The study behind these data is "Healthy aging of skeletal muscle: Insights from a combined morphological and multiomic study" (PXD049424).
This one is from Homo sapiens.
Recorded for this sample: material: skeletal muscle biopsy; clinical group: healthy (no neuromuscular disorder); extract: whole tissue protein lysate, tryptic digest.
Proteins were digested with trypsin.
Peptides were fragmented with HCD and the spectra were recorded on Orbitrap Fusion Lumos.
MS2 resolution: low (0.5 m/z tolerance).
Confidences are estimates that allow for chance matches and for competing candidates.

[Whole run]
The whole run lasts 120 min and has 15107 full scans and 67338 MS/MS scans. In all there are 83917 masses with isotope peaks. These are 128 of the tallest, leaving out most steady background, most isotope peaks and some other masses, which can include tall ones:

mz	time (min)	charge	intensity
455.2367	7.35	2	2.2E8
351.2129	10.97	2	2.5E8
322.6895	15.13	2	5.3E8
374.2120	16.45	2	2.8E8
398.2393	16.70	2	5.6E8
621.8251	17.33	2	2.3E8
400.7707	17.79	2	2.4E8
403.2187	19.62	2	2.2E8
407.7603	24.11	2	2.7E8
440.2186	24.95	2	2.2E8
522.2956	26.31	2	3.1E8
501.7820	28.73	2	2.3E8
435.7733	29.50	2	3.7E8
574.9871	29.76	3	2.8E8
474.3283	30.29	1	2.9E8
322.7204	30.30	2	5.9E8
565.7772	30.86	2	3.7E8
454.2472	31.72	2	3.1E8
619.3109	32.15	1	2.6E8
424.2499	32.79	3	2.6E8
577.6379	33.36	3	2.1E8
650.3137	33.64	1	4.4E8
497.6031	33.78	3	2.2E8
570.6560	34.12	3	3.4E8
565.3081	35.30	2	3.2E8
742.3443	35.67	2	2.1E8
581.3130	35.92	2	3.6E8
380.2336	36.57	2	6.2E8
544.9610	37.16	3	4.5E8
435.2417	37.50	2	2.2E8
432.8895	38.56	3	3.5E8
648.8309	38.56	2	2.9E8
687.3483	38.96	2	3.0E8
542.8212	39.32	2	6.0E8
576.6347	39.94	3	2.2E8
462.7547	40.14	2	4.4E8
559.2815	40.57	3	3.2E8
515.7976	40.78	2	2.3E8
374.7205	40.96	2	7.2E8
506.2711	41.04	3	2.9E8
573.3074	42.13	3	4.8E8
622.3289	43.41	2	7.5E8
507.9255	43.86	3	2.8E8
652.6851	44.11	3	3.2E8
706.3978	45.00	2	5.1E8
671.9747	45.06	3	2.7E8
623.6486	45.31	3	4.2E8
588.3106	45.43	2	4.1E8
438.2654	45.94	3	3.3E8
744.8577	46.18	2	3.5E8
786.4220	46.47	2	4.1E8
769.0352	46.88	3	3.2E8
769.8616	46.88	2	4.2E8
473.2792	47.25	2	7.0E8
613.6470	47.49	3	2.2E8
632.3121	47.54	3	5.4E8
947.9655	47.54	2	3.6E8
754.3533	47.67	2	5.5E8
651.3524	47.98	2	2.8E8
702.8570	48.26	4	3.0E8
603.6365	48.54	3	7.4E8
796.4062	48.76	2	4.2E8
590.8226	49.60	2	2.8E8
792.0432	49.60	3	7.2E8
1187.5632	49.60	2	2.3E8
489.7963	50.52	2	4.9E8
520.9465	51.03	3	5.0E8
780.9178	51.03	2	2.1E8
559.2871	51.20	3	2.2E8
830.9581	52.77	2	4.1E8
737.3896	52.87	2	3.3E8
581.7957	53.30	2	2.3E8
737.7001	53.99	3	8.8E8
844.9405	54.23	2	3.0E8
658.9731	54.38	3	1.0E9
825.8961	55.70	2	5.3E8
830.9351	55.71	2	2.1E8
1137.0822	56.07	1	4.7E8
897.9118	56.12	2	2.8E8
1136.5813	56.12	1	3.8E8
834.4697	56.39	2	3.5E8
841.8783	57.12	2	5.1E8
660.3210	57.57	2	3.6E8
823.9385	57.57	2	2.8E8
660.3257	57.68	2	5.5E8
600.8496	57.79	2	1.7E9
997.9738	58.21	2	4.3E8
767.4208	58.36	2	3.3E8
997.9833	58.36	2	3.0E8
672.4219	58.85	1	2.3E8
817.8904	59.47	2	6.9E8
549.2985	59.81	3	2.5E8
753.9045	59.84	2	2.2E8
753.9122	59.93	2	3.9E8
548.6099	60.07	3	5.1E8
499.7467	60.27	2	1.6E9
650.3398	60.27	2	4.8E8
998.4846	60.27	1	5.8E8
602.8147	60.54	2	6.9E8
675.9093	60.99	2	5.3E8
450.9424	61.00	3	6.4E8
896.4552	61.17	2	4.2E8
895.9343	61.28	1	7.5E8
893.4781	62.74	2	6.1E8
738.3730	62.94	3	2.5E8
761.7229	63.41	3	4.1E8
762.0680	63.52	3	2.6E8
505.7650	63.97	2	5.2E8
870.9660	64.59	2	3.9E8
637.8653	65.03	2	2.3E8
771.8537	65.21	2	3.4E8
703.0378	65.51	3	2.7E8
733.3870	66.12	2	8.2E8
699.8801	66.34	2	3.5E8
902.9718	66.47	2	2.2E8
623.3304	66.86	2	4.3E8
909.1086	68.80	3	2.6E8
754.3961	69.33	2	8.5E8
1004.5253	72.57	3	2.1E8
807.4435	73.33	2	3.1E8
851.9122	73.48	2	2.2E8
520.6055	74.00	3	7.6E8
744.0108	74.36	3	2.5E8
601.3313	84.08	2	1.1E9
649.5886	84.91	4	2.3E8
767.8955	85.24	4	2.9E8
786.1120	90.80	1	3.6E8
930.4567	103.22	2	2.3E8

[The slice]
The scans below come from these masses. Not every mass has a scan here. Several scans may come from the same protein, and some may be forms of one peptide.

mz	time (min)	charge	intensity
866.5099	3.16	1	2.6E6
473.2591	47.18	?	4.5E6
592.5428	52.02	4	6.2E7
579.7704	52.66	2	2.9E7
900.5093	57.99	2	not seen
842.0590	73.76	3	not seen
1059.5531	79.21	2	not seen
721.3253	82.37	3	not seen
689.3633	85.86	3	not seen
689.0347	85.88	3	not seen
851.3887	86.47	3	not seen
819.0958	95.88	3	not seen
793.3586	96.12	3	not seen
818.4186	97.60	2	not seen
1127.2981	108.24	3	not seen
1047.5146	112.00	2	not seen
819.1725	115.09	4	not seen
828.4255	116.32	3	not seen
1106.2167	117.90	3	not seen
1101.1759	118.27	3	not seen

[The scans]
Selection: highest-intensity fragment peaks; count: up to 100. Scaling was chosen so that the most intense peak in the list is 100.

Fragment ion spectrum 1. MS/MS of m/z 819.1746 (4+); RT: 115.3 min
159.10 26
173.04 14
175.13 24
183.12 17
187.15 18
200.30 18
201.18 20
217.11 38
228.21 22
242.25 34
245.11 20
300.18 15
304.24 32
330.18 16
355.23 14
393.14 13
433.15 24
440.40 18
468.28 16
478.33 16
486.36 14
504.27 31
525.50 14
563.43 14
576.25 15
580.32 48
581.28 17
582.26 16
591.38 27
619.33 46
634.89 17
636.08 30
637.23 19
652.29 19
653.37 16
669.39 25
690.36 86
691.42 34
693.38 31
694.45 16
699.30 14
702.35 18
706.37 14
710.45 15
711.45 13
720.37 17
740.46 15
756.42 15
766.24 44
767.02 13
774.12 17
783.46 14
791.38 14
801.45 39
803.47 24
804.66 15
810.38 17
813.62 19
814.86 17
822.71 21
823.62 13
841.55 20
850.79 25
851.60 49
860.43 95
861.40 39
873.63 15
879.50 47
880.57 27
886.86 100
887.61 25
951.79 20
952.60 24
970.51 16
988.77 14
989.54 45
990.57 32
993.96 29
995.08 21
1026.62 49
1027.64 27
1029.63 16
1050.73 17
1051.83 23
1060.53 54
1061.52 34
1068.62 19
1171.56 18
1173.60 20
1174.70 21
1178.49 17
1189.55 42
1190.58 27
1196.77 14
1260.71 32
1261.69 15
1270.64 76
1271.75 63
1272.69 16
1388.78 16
Match: LLNHIMAVTTHALDLGAMTPFFWLFEER - very strong
Source protein: NADH dehydrogenase [ubiquinone] iron-sulfur protein 2, mitochondrial (NDUFS2, O75306)
Marked peaks: 886.86 is b17++, 1270.64 is y9, 1271.75 is y9 13C, 1026.62 is y7, 580.32 is y4, 879.50 is y6, 766.24 is b14++, 217.11 is y3++, 304.24 is y2, 693.38 is y5, 636.08 is y9++, 1027.64 is y7 13C, 880.57 is y6 13C, 591.38 is b5, 159.10 is imm(W), 433.15 is y3, 175.13 is y1, 822.71 is b15++, 1173.60 is y8, 813.62 is b15-H2O++, 440.40 is y6++, 581.28 is y4 13C, 478.33 is b4, 694.45 is y5 13C

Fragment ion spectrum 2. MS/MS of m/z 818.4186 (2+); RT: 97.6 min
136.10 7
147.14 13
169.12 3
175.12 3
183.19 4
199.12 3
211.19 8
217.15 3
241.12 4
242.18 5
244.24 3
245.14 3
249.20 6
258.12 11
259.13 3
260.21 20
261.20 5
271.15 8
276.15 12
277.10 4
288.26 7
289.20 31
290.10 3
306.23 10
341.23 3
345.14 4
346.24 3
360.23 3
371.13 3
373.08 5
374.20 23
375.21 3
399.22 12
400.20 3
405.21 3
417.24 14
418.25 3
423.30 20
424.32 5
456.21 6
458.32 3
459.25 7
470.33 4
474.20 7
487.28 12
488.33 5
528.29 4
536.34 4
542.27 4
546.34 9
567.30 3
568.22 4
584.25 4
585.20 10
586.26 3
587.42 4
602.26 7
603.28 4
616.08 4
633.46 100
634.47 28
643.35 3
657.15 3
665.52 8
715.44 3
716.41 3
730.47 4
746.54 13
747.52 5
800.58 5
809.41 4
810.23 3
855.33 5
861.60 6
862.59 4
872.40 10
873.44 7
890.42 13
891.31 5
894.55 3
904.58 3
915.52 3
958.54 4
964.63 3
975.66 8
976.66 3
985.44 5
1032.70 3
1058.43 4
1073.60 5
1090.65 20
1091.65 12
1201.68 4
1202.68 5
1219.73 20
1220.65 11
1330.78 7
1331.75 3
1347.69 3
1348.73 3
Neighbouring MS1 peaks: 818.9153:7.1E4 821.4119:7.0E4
Match: (fo)-LFQEDNDIPLYLK - weak
Source protein: Cytochrome c oxidase subunit 7A1, mitochondrial (COX7A1, P24310), if the peptide is right
Marked peaks: 633.46 is y5, 289.20 is b2, 634.47 is y5 13C, 374.20 is y6++, 260.21 is y2, 1219.73 is y10, 1090.65 is y9, 423.30 is y3, 417.24 is b3, 890.42 is b7, 147.14 is y1, 746.54 is y6, 399.22 is b3-H2O, 1091.65 is y9 13C, 1220.65 is y10 13C, 872.40 is b7-H2O, 546.34 is b4, 271.15 is b2-H2O, 665.52 is y11-H2O++, 975.66 is y8, 1330.78 is y11-NH3, 136.10 is imm(Y), 861.60 is y7, 891.31 is b7 13C, 424.32 is y3 13C, 985.44 is b8-H2O, 747.52 is y6 13C, 1202.68 is y10-NH3, 1073.60 is y9-NH3, 1201.68 is y10-H2O, 528.29 is b4-H2O, 862.59 is y7 13C, 536.34 is y4, 958.54 is y8-NH3, 976.66 is y8 13C, 418.25 is b3 13C, 643.35 is b5-H2O, 1331.75 is y11-NH3 13C, 1348.73 is a11, 1347.69 is y11

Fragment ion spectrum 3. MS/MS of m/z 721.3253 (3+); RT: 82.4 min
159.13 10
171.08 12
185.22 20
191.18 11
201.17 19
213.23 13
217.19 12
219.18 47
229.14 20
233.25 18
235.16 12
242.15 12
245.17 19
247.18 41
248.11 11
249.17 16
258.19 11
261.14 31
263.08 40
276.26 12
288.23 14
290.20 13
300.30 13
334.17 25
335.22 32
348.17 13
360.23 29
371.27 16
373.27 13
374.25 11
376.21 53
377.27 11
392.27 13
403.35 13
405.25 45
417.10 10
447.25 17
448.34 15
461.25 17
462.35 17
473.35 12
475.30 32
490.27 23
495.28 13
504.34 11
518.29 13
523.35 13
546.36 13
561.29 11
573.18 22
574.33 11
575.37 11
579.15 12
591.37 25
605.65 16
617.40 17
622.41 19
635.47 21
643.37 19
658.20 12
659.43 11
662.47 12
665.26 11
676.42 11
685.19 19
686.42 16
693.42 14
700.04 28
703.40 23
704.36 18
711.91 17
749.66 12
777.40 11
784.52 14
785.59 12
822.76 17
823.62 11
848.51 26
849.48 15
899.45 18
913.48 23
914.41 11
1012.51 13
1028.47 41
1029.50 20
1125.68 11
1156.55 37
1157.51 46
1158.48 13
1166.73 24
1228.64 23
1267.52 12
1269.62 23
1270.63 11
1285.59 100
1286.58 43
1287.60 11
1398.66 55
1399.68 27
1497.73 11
Match: AAFDIFVLGAEDGC(gsh)ISTK - strong
Source protein: Troponin C, slow skeletal and cardiac muscles (TNNC1, P63316)
Marked peaks: 1285.59 is y10, 1398.66 is y11, 1157.51 is y8, 405.25 is b4, 1286.58 is y10 13C, 1028.47 is y7, 335.22 is y3, 700.04 is y11++, 1399.68 is y11 13C, 1228.64 is y9, 913.48 is y6, 1029.50 is y7 13C, 643.37 is y10++, 448.34 is y4, 518.29 is b5, 290.20 is b3, 1158.48 is y8 13C, 749.66 is y12++, 1497.73 is y12

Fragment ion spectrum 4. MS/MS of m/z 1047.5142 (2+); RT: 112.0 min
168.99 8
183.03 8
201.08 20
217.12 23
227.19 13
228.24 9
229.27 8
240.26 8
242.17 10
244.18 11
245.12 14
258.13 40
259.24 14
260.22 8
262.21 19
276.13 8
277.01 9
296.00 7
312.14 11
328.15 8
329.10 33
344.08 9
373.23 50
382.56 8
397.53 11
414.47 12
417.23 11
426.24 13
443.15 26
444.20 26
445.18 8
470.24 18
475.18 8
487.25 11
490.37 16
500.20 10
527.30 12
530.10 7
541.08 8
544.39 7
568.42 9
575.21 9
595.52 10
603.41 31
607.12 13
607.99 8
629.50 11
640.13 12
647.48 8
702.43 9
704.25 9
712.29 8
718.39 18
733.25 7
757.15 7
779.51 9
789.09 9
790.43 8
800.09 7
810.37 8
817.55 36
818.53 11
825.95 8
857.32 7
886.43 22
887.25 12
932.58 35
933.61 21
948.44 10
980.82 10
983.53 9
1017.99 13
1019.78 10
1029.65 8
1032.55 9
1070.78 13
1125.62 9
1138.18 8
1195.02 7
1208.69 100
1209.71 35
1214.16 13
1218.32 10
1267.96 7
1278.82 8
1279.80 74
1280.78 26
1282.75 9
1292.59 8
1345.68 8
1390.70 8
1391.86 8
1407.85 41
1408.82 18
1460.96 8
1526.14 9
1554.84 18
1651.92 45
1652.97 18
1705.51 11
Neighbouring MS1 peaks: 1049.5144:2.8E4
Match: (fo)-GDGANPFQAYLDVDLTLTR - strong
Source protein: Reticulon-2 (RTN2, O75298)
Marked peaks: 1208.69 is y10, 1279.80 is y11, 1651.92 is y14, 1407.85 is y12, 258.13 is b3, 817.55 is y7, 932.58 is y8, 1209.71 is y10 13C, 329.10 is b4, 603.41 is y5, 443.15 is b5, 1280.78 is y11 13C, 886.43 is b9, 933.61 is y8 13C, 201.08 is b2, 1408.82 is y12 13C, 1652.97 is y14 13C, 1554.84 is y13, 718.39 is y6, 490.37 is y4, 426.24 is b5-NH3, 887.25 is b9 13C, 818.53 is y7 13C, 1032.55 is b10-NH3, 183.03 is b2-H2O, 276.13 is y2, 1391.86 is y12-NH3 13C, 1390.70 is y12-NH3

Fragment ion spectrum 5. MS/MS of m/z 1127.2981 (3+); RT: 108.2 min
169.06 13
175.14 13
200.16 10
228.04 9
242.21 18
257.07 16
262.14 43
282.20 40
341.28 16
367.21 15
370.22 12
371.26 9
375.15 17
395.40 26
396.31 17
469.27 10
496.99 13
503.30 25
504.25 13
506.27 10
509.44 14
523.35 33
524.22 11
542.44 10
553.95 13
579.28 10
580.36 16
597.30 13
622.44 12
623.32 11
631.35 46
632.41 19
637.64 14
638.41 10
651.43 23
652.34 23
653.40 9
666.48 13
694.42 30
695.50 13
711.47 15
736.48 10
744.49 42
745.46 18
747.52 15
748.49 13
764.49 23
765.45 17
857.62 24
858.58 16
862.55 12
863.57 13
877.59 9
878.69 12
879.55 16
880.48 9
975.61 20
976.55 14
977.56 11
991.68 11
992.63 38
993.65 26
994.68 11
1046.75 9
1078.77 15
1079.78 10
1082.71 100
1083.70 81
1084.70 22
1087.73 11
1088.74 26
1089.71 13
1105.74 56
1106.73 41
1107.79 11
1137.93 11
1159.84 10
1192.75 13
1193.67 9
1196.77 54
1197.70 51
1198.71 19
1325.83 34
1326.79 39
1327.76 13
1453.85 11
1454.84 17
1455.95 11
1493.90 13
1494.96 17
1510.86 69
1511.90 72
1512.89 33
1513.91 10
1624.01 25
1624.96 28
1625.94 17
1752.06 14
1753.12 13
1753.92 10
Match: QVIQQNPALLPALLQQLGQENPQ(deam)LLQQISR - weak or QVIQQNPALLPALLQQLGQEN(deam)PQLLQQISR - very weak or QVIQQNPALLPALLQQLGQENPQLLQ(deam)QISR - very weak or QVIQQNPALLPALLQQLGQ(deam)ENPQLLQQISR - very weak
The peaks do not settle the modification site.
Source protein: UV excision repair protein RAD23 homolog A (RAD23A, P54725), if the peptide is right
Marked peaks for the leading candidate: 1083.70 is y9, 1511.90 is y13, 1105.74 is b10, 631.35 is y5, 262.14 is y2, 744.49 is y6, 1106.73 is b10 13C, 1326.79 is y11, 992.63 is b9, 1512.89 is y13 13C, 694.42 is b6-NH3, 1624.96 is y14, 993.65 is b9 13C, 503.30 is y4, 857.62 is y7, 1084.70 is y9 13C, 975.61 is b9-NH3, 632.41 is y5 13C, 745.46 is y6 13C, 1454.84 is y12, 1625.94 is y14 13C, 879.55 is b8, 858.58 is y7 13C, 580.36 is b5-NH3, 341.28 is b3, 711.47 is b6, 976.55 is b9-NH3 13C, 1327.76 is y11 13C, 695.50 is b6-NH3 13C, 175.14 is y1, 878.69 is b16++, 862.55 is b8-NH3, 1455.95 is y12 13C, 1087.73 is b10-H2O, 542.44 is y9++, 200.16 is a2, 469.27 is b4, 880.48 is b8 13C

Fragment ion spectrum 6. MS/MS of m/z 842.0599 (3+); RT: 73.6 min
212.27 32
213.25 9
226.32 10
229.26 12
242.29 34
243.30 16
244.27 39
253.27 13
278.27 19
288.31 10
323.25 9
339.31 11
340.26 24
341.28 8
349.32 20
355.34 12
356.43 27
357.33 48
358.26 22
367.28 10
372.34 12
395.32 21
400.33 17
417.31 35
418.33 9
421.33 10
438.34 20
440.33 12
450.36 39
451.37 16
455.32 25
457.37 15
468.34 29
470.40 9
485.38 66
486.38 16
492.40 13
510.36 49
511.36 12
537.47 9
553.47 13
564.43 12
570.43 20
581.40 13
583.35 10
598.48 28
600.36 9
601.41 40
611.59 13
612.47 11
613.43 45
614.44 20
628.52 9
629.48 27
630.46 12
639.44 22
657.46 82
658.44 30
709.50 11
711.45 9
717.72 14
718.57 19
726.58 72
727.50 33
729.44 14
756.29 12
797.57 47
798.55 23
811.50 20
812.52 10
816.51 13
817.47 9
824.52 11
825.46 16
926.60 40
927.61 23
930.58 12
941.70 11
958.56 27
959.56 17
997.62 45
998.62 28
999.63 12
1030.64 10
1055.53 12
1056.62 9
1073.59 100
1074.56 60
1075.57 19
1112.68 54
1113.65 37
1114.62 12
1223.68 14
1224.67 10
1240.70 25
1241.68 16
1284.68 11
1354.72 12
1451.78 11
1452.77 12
Match: GSIHDFPGFDPNQDAEALYTAMK - strong
Source protein: Annexin A6 (ANXA6, P08133)
Marked peaks: 1073.59 is b10, 657.46 is b6, 726.58 is y6 or y13++, 1074.56 is b10 13C, 1112.68 is y10, 510.36 is b5, 797.57 is y7, 997.62 is y9, 613.43 is y5, 926.60 is y8, 450.36 is y4, 1113.65 is y10 13C, 658.44 is b6 13C, 998.62 is y9 13C, 958.56 is b9, 1240.70 is y11, 927.61 is y8 13C, 798.55 is y7 13C, 639.44 is b6-H2O, 395.32 is b4, 349.32 is y3, 614.44 is y5 13C, 811.50 is b8, 278.27 is y2, 959.56 is b9 13C, 451.37 is y4 13C, 1241.68 is y11 13C, 1223.68 is y11-NH3, 930.58 is a9, 1055.53 is b10-H2O, 1354.72 is y12, 1452.77 is y13 13C, 511.36 is b5 13C, 1451.78 is y13, 709.50 is y6-NH3, 1284.68 is b12, 1224.67 is y11-NH3 13C, 367.28 is a4, 812.52 is b8 13C, 537.47 is b10++, 1056.62 is b10-H2O 13C

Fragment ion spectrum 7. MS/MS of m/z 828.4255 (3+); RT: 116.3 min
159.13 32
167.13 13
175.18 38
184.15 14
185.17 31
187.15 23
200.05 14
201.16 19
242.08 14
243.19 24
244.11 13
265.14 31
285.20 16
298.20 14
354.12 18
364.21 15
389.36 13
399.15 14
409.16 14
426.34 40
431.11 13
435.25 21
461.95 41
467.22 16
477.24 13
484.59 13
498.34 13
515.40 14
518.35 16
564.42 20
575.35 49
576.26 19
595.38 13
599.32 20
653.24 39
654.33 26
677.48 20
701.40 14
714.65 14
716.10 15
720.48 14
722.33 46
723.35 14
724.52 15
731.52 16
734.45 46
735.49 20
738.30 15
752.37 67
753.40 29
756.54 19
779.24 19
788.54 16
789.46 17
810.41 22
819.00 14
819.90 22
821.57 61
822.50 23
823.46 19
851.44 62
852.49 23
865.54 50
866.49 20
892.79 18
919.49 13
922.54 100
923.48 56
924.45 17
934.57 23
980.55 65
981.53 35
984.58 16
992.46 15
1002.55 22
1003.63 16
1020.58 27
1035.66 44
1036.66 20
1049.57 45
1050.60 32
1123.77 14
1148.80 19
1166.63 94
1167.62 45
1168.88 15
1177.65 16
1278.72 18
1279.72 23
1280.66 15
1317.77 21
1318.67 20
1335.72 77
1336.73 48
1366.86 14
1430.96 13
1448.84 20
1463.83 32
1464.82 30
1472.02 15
Match: (fo)-GHMLADVVAIIGTQDIVFGEVDR - moderate
Source protein: NADH dehydrogenase [ubiquinone] iron-sulfur protein 2, mitochondrial (NDUFS2, O75306), if the peptide is right
Marked peaks: 922.54 is b9, 1335.72 is y12, 752.37 is b7, 851.44 is b8, 821.57 is y7, 923.48 is b9 13C, 575.35 is y5, 1336.73 is y12 13C, 722.33 is y6, 1049.57 is y9, 1035.66 is b10, 461.95 is b9++, 426.34 is b8++, 653.24 is b6, 175.18 is y1, 1050.60 is y9 13C, 753.40 is b7 13C, 822.50 is y7 13C, 934.57 is y8, 852.49 is b8 13C, 1036.66 is b10 13C, 1448.84 is y13, 1148.80 is b11, 576.26 is y5 13C, 1278.72 is y11, 354.12 is b3, 1177.65 is y10, 467.22 is b4, 518.35 is y4, 723.35 is y6 13C, 389.36 is y3

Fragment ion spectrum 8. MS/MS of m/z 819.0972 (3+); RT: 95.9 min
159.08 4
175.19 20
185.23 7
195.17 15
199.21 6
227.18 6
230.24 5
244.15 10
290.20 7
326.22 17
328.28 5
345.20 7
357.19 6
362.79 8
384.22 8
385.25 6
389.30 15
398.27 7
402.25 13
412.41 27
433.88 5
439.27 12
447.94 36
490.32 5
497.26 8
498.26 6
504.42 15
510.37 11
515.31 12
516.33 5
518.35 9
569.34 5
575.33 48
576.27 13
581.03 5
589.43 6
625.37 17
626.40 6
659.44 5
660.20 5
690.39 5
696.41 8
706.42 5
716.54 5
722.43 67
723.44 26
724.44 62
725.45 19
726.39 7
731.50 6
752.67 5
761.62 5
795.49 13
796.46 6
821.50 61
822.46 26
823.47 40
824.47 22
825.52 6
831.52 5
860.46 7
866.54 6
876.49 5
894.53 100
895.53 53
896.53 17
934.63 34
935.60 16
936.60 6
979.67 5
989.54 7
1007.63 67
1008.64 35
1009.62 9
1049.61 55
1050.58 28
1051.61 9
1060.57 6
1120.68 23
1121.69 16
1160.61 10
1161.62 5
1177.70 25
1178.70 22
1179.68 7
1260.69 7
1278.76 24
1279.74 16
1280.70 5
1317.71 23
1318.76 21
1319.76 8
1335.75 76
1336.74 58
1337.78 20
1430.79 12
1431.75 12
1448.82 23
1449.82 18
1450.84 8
Match: GHMLADVVAIIGTQDIVFGEVDR - very strong
Source protein: NADH dehydrogenase [ubiquinone] iron-sulfur protein 2, mitochondrial (NDUFS2, O75306)
Marked peaks: 894.53 is b9, 1335.75 is y12, 722.43 is y6, 1007.63 is b10, 724.44 is b7, 821.50 is y7, 1336.74 is y12 13C, 1049.61 is y9, 895.53 is b9 13C, 575.33 is y5, 823.47 is b8, 447.94 is b9++, 1008.64 is b10 13C, 934.63 is y8, 1050.58 is y9 13C, 412.41 is b8++, 822.46 is y7 13C, 723.44 is y6 13C, 1177.70 is y10 or b12, 1278.76 is b13 or y11, 1317.71 is y12-H2O, 1120.68 is b11, 1448.82 is y13, 824.47 is b8 13C, 1318.76 is y12-H2O 13C, 175.19 is y1, 725.45 is b7 13C, 1449.82 is y13 13C, 326.22 is b3, 625.37 is b6, 935.60 is y8 13C, 1121.69 is b11 13C, 504.42 is b10++, 195.17 is b2, 389.30 is y3, 795.49 is a8, 576.27 is y5 13C, 1430.79 is y13-H2O, 1431.75 is y13-H2O 13C, 439.27 is b4, 510.37 is b5, 1160.61 is y10-NH3, 518.35 is y4, 696.41 is a7, 362.79 is b7++, 989.54 is b10-H2O, 290.20 is y2, 626.40 is b6 13C, 761.62 is b15++, 706.42 is b7-H2O, 1161.62 is y10-NH3 13C, 876.49 is b9-H2O, 659.44 is y12-H2O++

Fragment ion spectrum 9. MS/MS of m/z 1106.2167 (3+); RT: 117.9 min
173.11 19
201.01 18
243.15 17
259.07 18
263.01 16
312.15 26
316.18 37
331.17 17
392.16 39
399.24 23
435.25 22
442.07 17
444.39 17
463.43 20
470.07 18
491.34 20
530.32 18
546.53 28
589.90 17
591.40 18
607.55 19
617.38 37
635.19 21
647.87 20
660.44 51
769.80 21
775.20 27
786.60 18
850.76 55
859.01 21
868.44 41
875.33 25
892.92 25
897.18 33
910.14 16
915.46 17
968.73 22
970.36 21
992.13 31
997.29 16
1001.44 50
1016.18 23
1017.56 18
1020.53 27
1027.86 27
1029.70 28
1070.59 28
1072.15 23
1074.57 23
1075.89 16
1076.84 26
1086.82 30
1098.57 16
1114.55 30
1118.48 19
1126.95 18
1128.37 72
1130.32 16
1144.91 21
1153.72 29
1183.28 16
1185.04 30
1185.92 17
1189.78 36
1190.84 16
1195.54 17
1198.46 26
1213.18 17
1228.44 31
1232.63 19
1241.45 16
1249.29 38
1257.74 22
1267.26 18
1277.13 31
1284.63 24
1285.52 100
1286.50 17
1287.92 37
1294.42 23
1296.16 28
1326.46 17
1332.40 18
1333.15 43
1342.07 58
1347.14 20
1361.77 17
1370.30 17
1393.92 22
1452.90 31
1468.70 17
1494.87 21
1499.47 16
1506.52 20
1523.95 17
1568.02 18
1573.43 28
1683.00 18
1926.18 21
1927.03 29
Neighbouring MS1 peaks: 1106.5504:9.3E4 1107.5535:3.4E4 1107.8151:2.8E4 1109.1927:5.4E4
Match: TAFDEAIAELDTLNEDSYKDSTLIMQLLR with an M+1 precursor - weak or TAFDEAIAELDTLN(deam)EDSYKDSTLIMQLLR - very weak
A deamidated peptide is hard to tell from a heavier isotope of the unmodified one.
Source protein: 14-3-3 protein theta (YWHAQ, P27348)
Marked peaks for the leading candidate: 1128.37 is y19++, 660.44 is y5, 868.44 is y7-H2O, 1249.29 is y21++, 617.38 is b6-H2O, 1189.78 is y10, 1185.04 is y20++, 1927.03 is y16 13C, 1070.59 is y18++, 875.33 is b16++, 1284.63 is y22++, 1074.57 is y9, 435.25 is b4, 635.19 is b6, 1926.18 is y16, 173.11 is b2, 1683.00 is y14, 1568.02 is y13, 1332.40 is y23-H2O++, 1190.84 is y10 13C

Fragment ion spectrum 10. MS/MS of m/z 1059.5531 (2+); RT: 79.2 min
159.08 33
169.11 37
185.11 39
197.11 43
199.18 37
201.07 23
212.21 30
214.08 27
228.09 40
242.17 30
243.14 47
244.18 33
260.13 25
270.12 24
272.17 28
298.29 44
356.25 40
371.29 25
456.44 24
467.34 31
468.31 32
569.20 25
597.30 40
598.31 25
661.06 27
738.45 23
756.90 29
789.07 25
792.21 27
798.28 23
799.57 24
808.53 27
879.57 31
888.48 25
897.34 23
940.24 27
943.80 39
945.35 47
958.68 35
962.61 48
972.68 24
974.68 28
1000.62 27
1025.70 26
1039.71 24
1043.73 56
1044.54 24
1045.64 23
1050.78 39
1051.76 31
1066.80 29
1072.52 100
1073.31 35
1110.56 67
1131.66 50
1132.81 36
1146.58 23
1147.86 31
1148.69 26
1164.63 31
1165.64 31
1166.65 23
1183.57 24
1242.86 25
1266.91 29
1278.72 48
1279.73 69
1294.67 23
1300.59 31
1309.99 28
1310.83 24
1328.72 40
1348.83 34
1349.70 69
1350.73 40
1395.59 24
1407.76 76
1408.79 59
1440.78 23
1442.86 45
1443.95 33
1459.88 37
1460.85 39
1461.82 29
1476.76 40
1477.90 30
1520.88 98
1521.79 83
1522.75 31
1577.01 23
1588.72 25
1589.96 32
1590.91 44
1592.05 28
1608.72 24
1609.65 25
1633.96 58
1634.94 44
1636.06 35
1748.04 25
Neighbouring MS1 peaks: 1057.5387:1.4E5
Match: KN(deam)QLLLEFSFWNEPVPR - strong or KNQ(deam)LLLEFSFWNEPVPR - very weak
The peaks do not settle the modification site.
Source protein: Protein NipSnap homolog 2 (NIPSNAP2, O75323)
Marked peaks for the leading candidate: 1520.88 is y12, 1407.76 is y11, 1408.79 is y11 13C, 1633.96 is y13, 1131.66 is y9, 1278.72 is y10, 1634.94 is y13 13C, 597.30 is y5, 1050.78 is precursor-H2O++, 1132.81 is y9 13C, 159.08 is imm(W), 468.31 is y4 or b4-NH3, 467.34 is b4-H2O, 272.17 is y2, 808.53 is y13-H2O++, 371.29 is y3, 1748.04 is b14, 972.68 is b16++

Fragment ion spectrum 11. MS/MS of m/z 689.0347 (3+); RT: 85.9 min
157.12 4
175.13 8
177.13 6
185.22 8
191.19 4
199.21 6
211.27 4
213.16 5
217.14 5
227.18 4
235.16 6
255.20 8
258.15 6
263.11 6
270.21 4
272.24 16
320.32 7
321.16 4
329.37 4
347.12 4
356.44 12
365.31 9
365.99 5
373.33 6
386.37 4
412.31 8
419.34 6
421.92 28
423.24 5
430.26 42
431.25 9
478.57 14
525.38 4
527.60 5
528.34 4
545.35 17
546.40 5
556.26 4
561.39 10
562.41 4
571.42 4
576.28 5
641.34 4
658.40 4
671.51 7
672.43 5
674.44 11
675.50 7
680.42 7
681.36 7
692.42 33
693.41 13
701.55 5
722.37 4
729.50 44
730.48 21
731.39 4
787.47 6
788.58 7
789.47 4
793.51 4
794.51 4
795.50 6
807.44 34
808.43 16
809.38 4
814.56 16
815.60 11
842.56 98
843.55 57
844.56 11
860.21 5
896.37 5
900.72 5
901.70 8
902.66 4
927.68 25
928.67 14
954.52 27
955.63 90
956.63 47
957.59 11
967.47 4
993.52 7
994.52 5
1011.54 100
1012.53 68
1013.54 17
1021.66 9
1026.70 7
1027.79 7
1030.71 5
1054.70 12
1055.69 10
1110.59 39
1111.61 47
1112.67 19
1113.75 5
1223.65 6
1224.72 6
Match: RPFGISALIVGFDFDGTPR - very strong
Source protein: Proteasome subunit alpha type-7 (PSMA7, O14818)
Marked peaks: 1011.54 is y9, 842.56 is b8, 955.63 is b9, 1012.53 is y9 13C, 843.55 is b8 13C, 956.63 is b9 13C, 1111.61 is b11, 729.50 is b7, 430.26 is y4, 1110.59 is y10, 807.44 is y7, 692.42 is y6, 421.92 is b8++, 954.52 is y8, 927.68 is a9, 730.48 is b7 13C, 1112.67 is b11 13C, 545.35 is y5, 272.24 is y2, 808.43 is y7 13C, 814.56 is a8, 478.57 is b9++, 693.41 is y6 13C, 1054.70 is b10, 674.44 is y6-H2O, 1055.69 is b10 13C, 431.25 is y4 13C, 365.31 is b7++, 255.20 is y2-NH3, 412.31 is y4-H2O, 175.13 is y1, 993.52 is y9-H2O, 1223.65 is y11, 546.40 is y5 13C, 658.40 is b6, 571.42 is b5

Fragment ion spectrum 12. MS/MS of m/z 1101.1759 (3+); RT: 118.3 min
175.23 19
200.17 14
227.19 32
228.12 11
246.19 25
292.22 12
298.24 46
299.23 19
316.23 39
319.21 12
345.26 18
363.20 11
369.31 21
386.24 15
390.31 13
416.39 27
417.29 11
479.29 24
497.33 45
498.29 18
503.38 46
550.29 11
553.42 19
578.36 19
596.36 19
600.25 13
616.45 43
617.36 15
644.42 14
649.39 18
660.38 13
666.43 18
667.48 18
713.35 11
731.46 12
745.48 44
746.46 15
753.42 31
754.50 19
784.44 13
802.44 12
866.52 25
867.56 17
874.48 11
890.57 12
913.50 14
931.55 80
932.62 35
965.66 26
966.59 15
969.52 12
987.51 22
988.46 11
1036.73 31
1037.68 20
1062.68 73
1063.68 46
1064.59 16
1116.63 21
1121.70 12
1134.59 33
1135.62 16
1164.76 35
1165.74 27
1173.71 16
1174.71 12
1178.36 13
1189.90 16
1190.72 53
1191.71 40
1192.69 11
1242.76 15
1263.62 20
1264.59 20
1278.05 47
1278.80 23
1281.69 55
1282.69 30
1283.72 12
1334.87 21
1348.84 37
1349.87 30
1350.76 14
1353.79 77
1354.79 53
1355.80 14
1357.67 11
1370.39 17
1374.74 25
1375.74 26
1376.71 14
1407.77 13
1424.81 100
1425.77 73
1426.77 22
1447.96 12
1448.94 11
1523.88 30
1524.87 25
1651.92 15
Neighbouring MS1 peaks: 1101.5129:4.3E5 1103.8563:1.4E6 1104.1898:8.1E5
Match: LSGGDDDAAGQFFPEAAQVAYQ(deam)MWELSAVAR - weak or LSGGDDDAAGQFFPEAAQVAYQMWELSAVAR with an M+1 precursor - very weak or LSGGDDDAAGQFFPEAAQ(deam)VAYQMWELSAVAR - very weak
Source protein: Annexin A6 (ANXA6, P08133)
Marked peaks for the leading candidate: 931.55 is y8, 1062.68 is y9, 1425.77 is y12, 1281.69 is b13, 503.38 is y5, 1063.68 is y9 13C, 745.48 is y7, 616.45 is y6, 1191.71 is y10, 932.62 is y8 13C, 1134.59 is b12, 1282.69 is b13 13C, 416.39 is y4, 965.66 is b20-H2O++, 1524.87 is y13, 246.19 is y2, 1426.77 is y12 13C, 987.51 is b11, 1116.63 is b12-H2O, 1334.87 is b25-H2O++, 1264.59 is b13-NH3, 1263.62 is b13-H2O, 175.23 is y1, 596.36 is y10++, 345.26 is y3, 1370.39 is y25-H2O++, 1173.71 is y10-H2O, 1135.62 is b12 13C, 746.46 is y7 13C, 617.36 is y6 13C, 1407.77 is y12-H2O, 660.38 is b7, 784.44 is b9-H2O, 802.44 is b9, 731.46 is b8, 1174.71 is y10-H2O 13C, 969.52 is b11-H2O, 713.35 is b8-H2O or y12++, 988.46 is b11 13C, 1192.69 is y10 13C

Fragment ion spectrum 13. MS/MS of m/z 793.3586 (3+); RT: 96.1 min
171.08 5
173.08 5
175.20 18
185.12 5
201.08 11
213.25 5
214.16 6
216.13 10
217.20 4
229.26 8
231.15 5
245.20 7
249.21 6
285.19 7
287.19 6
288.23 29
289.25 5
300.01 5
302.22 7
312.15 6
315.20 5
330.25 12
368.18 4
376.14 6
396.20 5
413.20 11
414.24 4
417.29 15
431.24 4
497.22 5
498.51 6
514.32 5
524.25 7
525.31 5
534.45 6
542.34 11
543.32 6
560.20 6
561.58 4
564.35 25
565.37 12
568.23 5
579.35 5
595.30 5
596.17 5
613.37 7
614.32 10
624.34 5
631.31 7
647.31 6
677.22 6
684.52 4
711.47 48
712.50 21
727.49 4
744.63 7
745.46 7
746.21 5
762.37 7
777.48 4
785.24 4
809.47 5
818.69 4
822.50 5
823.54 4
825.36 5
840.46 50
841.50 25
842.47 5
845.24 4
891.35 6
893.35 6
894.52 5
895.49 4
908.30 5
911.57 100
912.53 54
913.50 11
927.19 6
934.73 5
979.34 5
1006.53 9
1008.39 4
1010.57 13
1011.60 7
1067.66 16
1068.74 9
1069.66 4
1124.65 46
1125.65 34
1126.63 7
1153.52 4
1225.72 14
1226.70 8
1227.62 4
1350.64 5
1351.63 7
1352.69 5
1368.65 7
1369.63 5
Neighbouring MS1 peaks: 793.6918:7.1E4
Match: GGNTTEAMEDFTGGVAEFFEIR - very strong
Source protein: Calpain-3 (CAPN3, P20807)
Marked peaks: 911.57 is y7, 912.53 is y7 13C, 840.46 is y6, 711.47 is y5, 1124.65 is y10, 1125.65 is y10 13C, 288.23 is y2, 564.35 is y4, 841.50 is y6 13C, 712.50 is y5 13C, 175.20 is y1, 1067.66 is y9, 417.29 is y3, 1225.72 is y11, 1010.57 is y8, 565.37 is y4 13C, 330.25 is b4, 542.34 is b6-H2O, 201.08 is a3, 413.20 is b5-H2O, 216.13 is b5++, 614.32 is b7-NH3, 1068.74 is y9 13C, 1006.53 is b10, 1226.70 is y11 13C, 229.26 is b3, 1368.65 is b14, 631.31 is b7, 1011.60 is y8 13C, 762.37 is b8, 744.63 is y13++, 891.35 is b9, 822.50 is y6-H2O, 1369.63 is b14 13C, 1350.64 is b14-H2O, 431.24 is b5, 1153.52 is b11

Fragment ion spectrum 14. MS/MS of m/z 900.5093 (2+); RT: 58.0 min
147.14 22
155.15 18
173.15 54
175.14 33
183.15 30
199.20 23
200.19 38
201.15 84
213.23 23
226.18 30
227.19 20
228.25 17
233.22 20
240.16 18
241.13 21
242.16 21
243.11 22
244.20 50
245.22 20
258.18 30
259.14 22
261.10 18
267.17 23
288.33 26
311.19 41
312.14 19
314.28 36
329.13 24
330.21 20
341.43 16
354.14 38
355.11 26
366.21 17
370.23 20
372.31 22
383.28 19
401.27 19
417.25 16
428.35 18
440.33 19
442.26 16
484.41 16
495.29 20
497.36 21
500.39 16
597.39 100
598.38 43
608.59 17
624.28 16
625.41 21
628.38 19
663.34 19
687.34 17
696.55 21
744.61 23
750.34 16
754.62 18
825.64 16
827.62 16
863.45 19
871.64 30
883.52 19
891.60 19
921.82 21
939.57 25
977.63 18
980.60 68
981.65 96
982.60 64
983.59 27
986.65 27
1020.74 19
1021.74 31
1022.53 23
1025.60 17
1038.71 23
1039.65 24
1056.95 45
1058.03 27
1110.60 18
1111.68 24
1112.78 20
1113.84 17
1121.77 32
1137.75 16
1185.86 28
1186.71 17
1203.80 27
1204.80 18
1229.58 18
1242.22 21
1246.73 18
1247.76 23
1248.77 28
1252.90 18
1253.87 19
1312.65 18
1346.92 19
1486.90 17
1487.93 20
Match: SLLSFDVVDKVPQQPK - strong
Source protein: Cardiomyopathy-associated protein 5 (CMYA5, Q8N3K9)
Marked peaks: 597.39 is y5, 201.15 is b2, 173.15 is a2, 244.20 is y2, 598.38 is y5 13C, 314.28 is b3, 226.18 is y2-H2O, 183.15 is b2-H2O, 1203.80 is b11, 939.57 is y8, 1038.71 is y9, 372.31 is y3, 147.14 is y1, 696.55 is y6, 663.34 is b6, 891.60 is precursor-H2O++, 401.27 is b4, 383.28 is b4-H2O, 1204.80 is b11 13C, 1486.90 is y13, 1137.75 is y10, 500.39 is y4

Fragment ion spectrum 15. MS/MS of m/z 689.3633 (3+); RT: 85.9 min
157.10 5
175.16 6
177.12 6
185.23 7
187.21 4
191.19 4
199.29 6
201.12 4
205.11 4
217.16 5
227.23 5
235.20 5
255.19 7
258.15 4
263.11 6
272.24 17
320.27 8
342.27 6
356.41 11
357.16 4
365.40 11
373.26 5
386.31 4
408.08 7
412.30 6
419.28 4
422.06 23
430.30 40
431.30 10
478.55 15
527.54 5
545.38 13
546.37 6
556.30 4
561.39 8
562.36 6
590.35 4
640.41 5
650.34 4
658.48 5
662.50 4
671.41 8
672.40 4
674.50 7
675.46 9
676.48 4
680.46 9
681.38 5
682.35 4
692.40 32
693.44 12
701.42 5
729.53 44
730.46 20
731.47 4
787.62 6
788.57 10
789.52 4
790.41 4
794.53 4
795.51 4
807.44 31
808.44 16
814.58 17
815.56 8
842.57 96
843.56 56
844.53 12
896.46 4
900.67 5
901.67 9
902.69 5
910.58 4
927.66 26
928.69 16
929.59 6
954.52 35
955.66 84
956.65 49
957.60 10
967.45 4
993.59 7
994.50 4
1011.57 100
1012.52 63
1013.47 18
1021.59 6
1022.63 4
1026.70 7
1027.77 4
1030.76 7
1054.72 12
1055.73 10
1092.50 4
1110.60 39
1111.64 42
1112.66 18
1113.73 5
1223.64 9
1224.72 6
Match: RPFGISALIVGFDFDGTPR with an M+1 precursor - strong
Source protein: Proteasome subunit alpha type-7 (PSMA7, O14818)
Marked peaks: 1011.57 is y9, 842.57 is b8, 955.66 is b9, 1012.52 is y9 13C, 843.56 is b8 13C, 956.65 is b9 13C, 729.53 is b7, 1111.64 is b11, 430.30 is y4, 1110.60 is y10, 954.52 is y8, 692.40 is y6, 807.44 is y7, 422.06 is b8++, 730.46 is b7 13C, 1112.66 is b11 13C, 272.24 is y2, 814.58 is a8, 808.44 is y7 13C, 478.55 is b9++, 545.38 is y5, 1054.72 is b10, 693.44 is y6 13C, 365.40 is b7++, 431.30 is y4 13C, 1055.73 is b10 13C, 675.46 is y6-NH3, 1223.64 is y11, 255.19 is y2-NH3, 412.30 is y4-H2O, 1224.72 is y11 13C, 175.16 is y1, 546.37 is y5 13C, 373.26 is y3, 658.48 is b6, 640.41 is b6-H2O, 676.48 is y6-NH3 13C, 187.21 is y3++

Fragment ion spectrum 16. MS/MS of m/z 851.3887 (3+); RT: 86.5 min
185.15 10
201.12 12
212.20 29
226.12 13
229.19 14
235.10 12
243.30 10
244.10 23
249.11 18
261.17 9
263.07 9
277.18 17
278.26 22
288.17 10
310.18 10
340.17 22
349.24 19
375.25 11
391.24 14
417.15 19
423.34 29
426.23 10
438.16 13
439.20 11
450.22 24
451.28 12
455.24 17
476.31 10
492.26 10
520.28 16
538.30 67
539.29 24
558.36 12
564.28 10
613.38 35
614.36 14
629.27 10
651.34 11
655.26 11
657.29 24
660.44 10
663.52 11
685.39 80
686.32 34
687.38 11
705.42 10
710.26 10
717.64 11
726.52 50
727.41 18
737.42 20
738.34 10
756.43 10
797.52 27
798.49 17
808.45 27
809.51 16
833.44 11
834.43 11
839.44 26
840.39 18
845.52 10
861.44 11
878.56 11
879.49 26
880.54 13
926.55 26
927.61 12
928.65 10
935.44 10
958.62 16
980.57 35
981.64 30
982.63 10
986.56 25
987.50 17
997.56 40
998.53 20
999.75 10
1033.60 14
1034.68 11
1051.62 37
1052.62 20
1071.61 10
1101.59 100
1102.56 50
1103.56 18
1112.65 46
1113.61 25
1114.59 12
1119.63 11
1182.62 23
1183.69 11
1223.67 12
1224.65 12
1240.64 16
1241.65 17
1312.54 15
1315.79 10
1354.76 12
Compared with scan 6, the neutral mass is about 27.99 Da heavier. Recurring here: that scan's y4, y5, y7, y8, y9, y10, y11 and y12. Moved by the same mass: scan 6's b4 to 423.34, b5 to 538.30, b6 to 685.39, b8 to 839.44, b9 to 986.56.
Match: (fo)-GSIHDFPGFDPNQDAEALYTAMK - moderate
Source protein: Annexin A6 (ANXA6, P08133), if the peptide is right
Marked peaks: 1101.59 is b10, 685.39 is b6, 538.30 is b5, 726.52 is y6, 1112.65 is y10, 997.56 is y9, 980.57 is y9-NH3, 613.38 is y5, 686.32 is b6 13C, 212.20 is b4++, 423.34 is b4, 797.52 is y7, 926.55 is y8, 839.44 is b8, 1113.61 is y10 13C, 986.56 is b9, 450.22 is y4, 539.29 is b5 13C, 278.26 is y2, 998.53 is y9 13C, 349.24 is y3, 727.41 is y6 13C, 840.39 is b8 13C, 798.49 is y7 13C, 987.50 is b9 13C, 1240.64 is y11, 520.28 is b5-H2O, 614.36 is y5 13C, 927.61 is y8 13C, 1354.76 is y12, 878.56 is b16++

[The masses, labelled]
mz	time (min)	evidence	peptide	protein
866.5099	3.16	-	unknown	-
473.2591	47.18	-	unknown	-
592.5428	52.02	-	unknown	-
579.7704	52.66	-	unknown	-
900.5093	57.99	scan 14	SLLSFDVVDKVPQQPK	CMYA5
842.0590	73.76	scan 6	GSIHDFPGFDPNQDAEALYTAMK	ANXA6
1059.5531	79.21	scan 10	KN(deam)QLLLEFSFWNEPVPR (site uncertain)	NIPSNAP2
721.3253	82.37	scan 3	AAFDIFVLGAEDGC(gsh)ISTK	TNNC1
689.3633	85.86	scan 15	RPFGISALIVGFDFDGTPR with an M+1 precursor	PSMA7
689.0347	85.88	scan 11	RPFGISALIVGFDFDGTPR	PSMA7
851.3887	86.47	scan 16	(fo)-GSIHDFPGFDPNQDAEALYTAMK (uncertain)	ANXA6, if the peptide is right
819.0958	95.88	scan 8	GHMLADVVAIIGTQDIVFGEVDR	NDUFS2
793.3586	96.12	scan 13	GGNTTEAMEDFTGGVAEFFEIR	CAPN3
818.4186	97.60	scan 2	(fo)-LFQEDNDIPLYLK (uncertain)	COX7A1, if the peptide is right
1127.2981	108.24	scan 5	QVIQQNPALLPALLQQLGQENPQ(deam)LLQQISR (only a guess)	RAD23A, if the peptide is right
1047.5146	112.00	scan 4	(fo)-GDGANPFQAYLDVDLTLTR	RTN2
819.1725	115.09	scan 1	LLNHIMAVTTHALDLGAMTPFFWLFEER	NDUFS2
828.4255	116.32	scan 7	(fo)-GHMLADVVAIIGTQDIVFGEVDR (uncertain)	NDUFS2, if the peptide is right
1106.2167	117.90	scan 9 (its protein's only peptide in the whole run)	TAFDEAIAELDTLNEDSYKDSTLIMQLLR with an M+1 precursor (uncertain)	YWHAQ (rests on one peptide)
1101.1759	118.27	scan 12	LSGGDDDAAGQFFPEAAQVAYQ(deam)MWELSAVAR (modification uncertain)	ANXA6

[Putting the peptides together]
- Scans 1 and 8: 2 peptides of NADH dehydrogenase [ubiquinone] iron-sulfur protein 2, mitochondrial (NDUFS2, O75306). These scans cover residues 180-207 and 441-463 of its 463 residues. Scan 7 may belong here too.
- Scans 6 and 12: 2 peptides of Annexin A6 (ANXA6, P08133). These scans cover residues 12-34 and 320-350 of its 673 residues. Scan 16 may belong here too.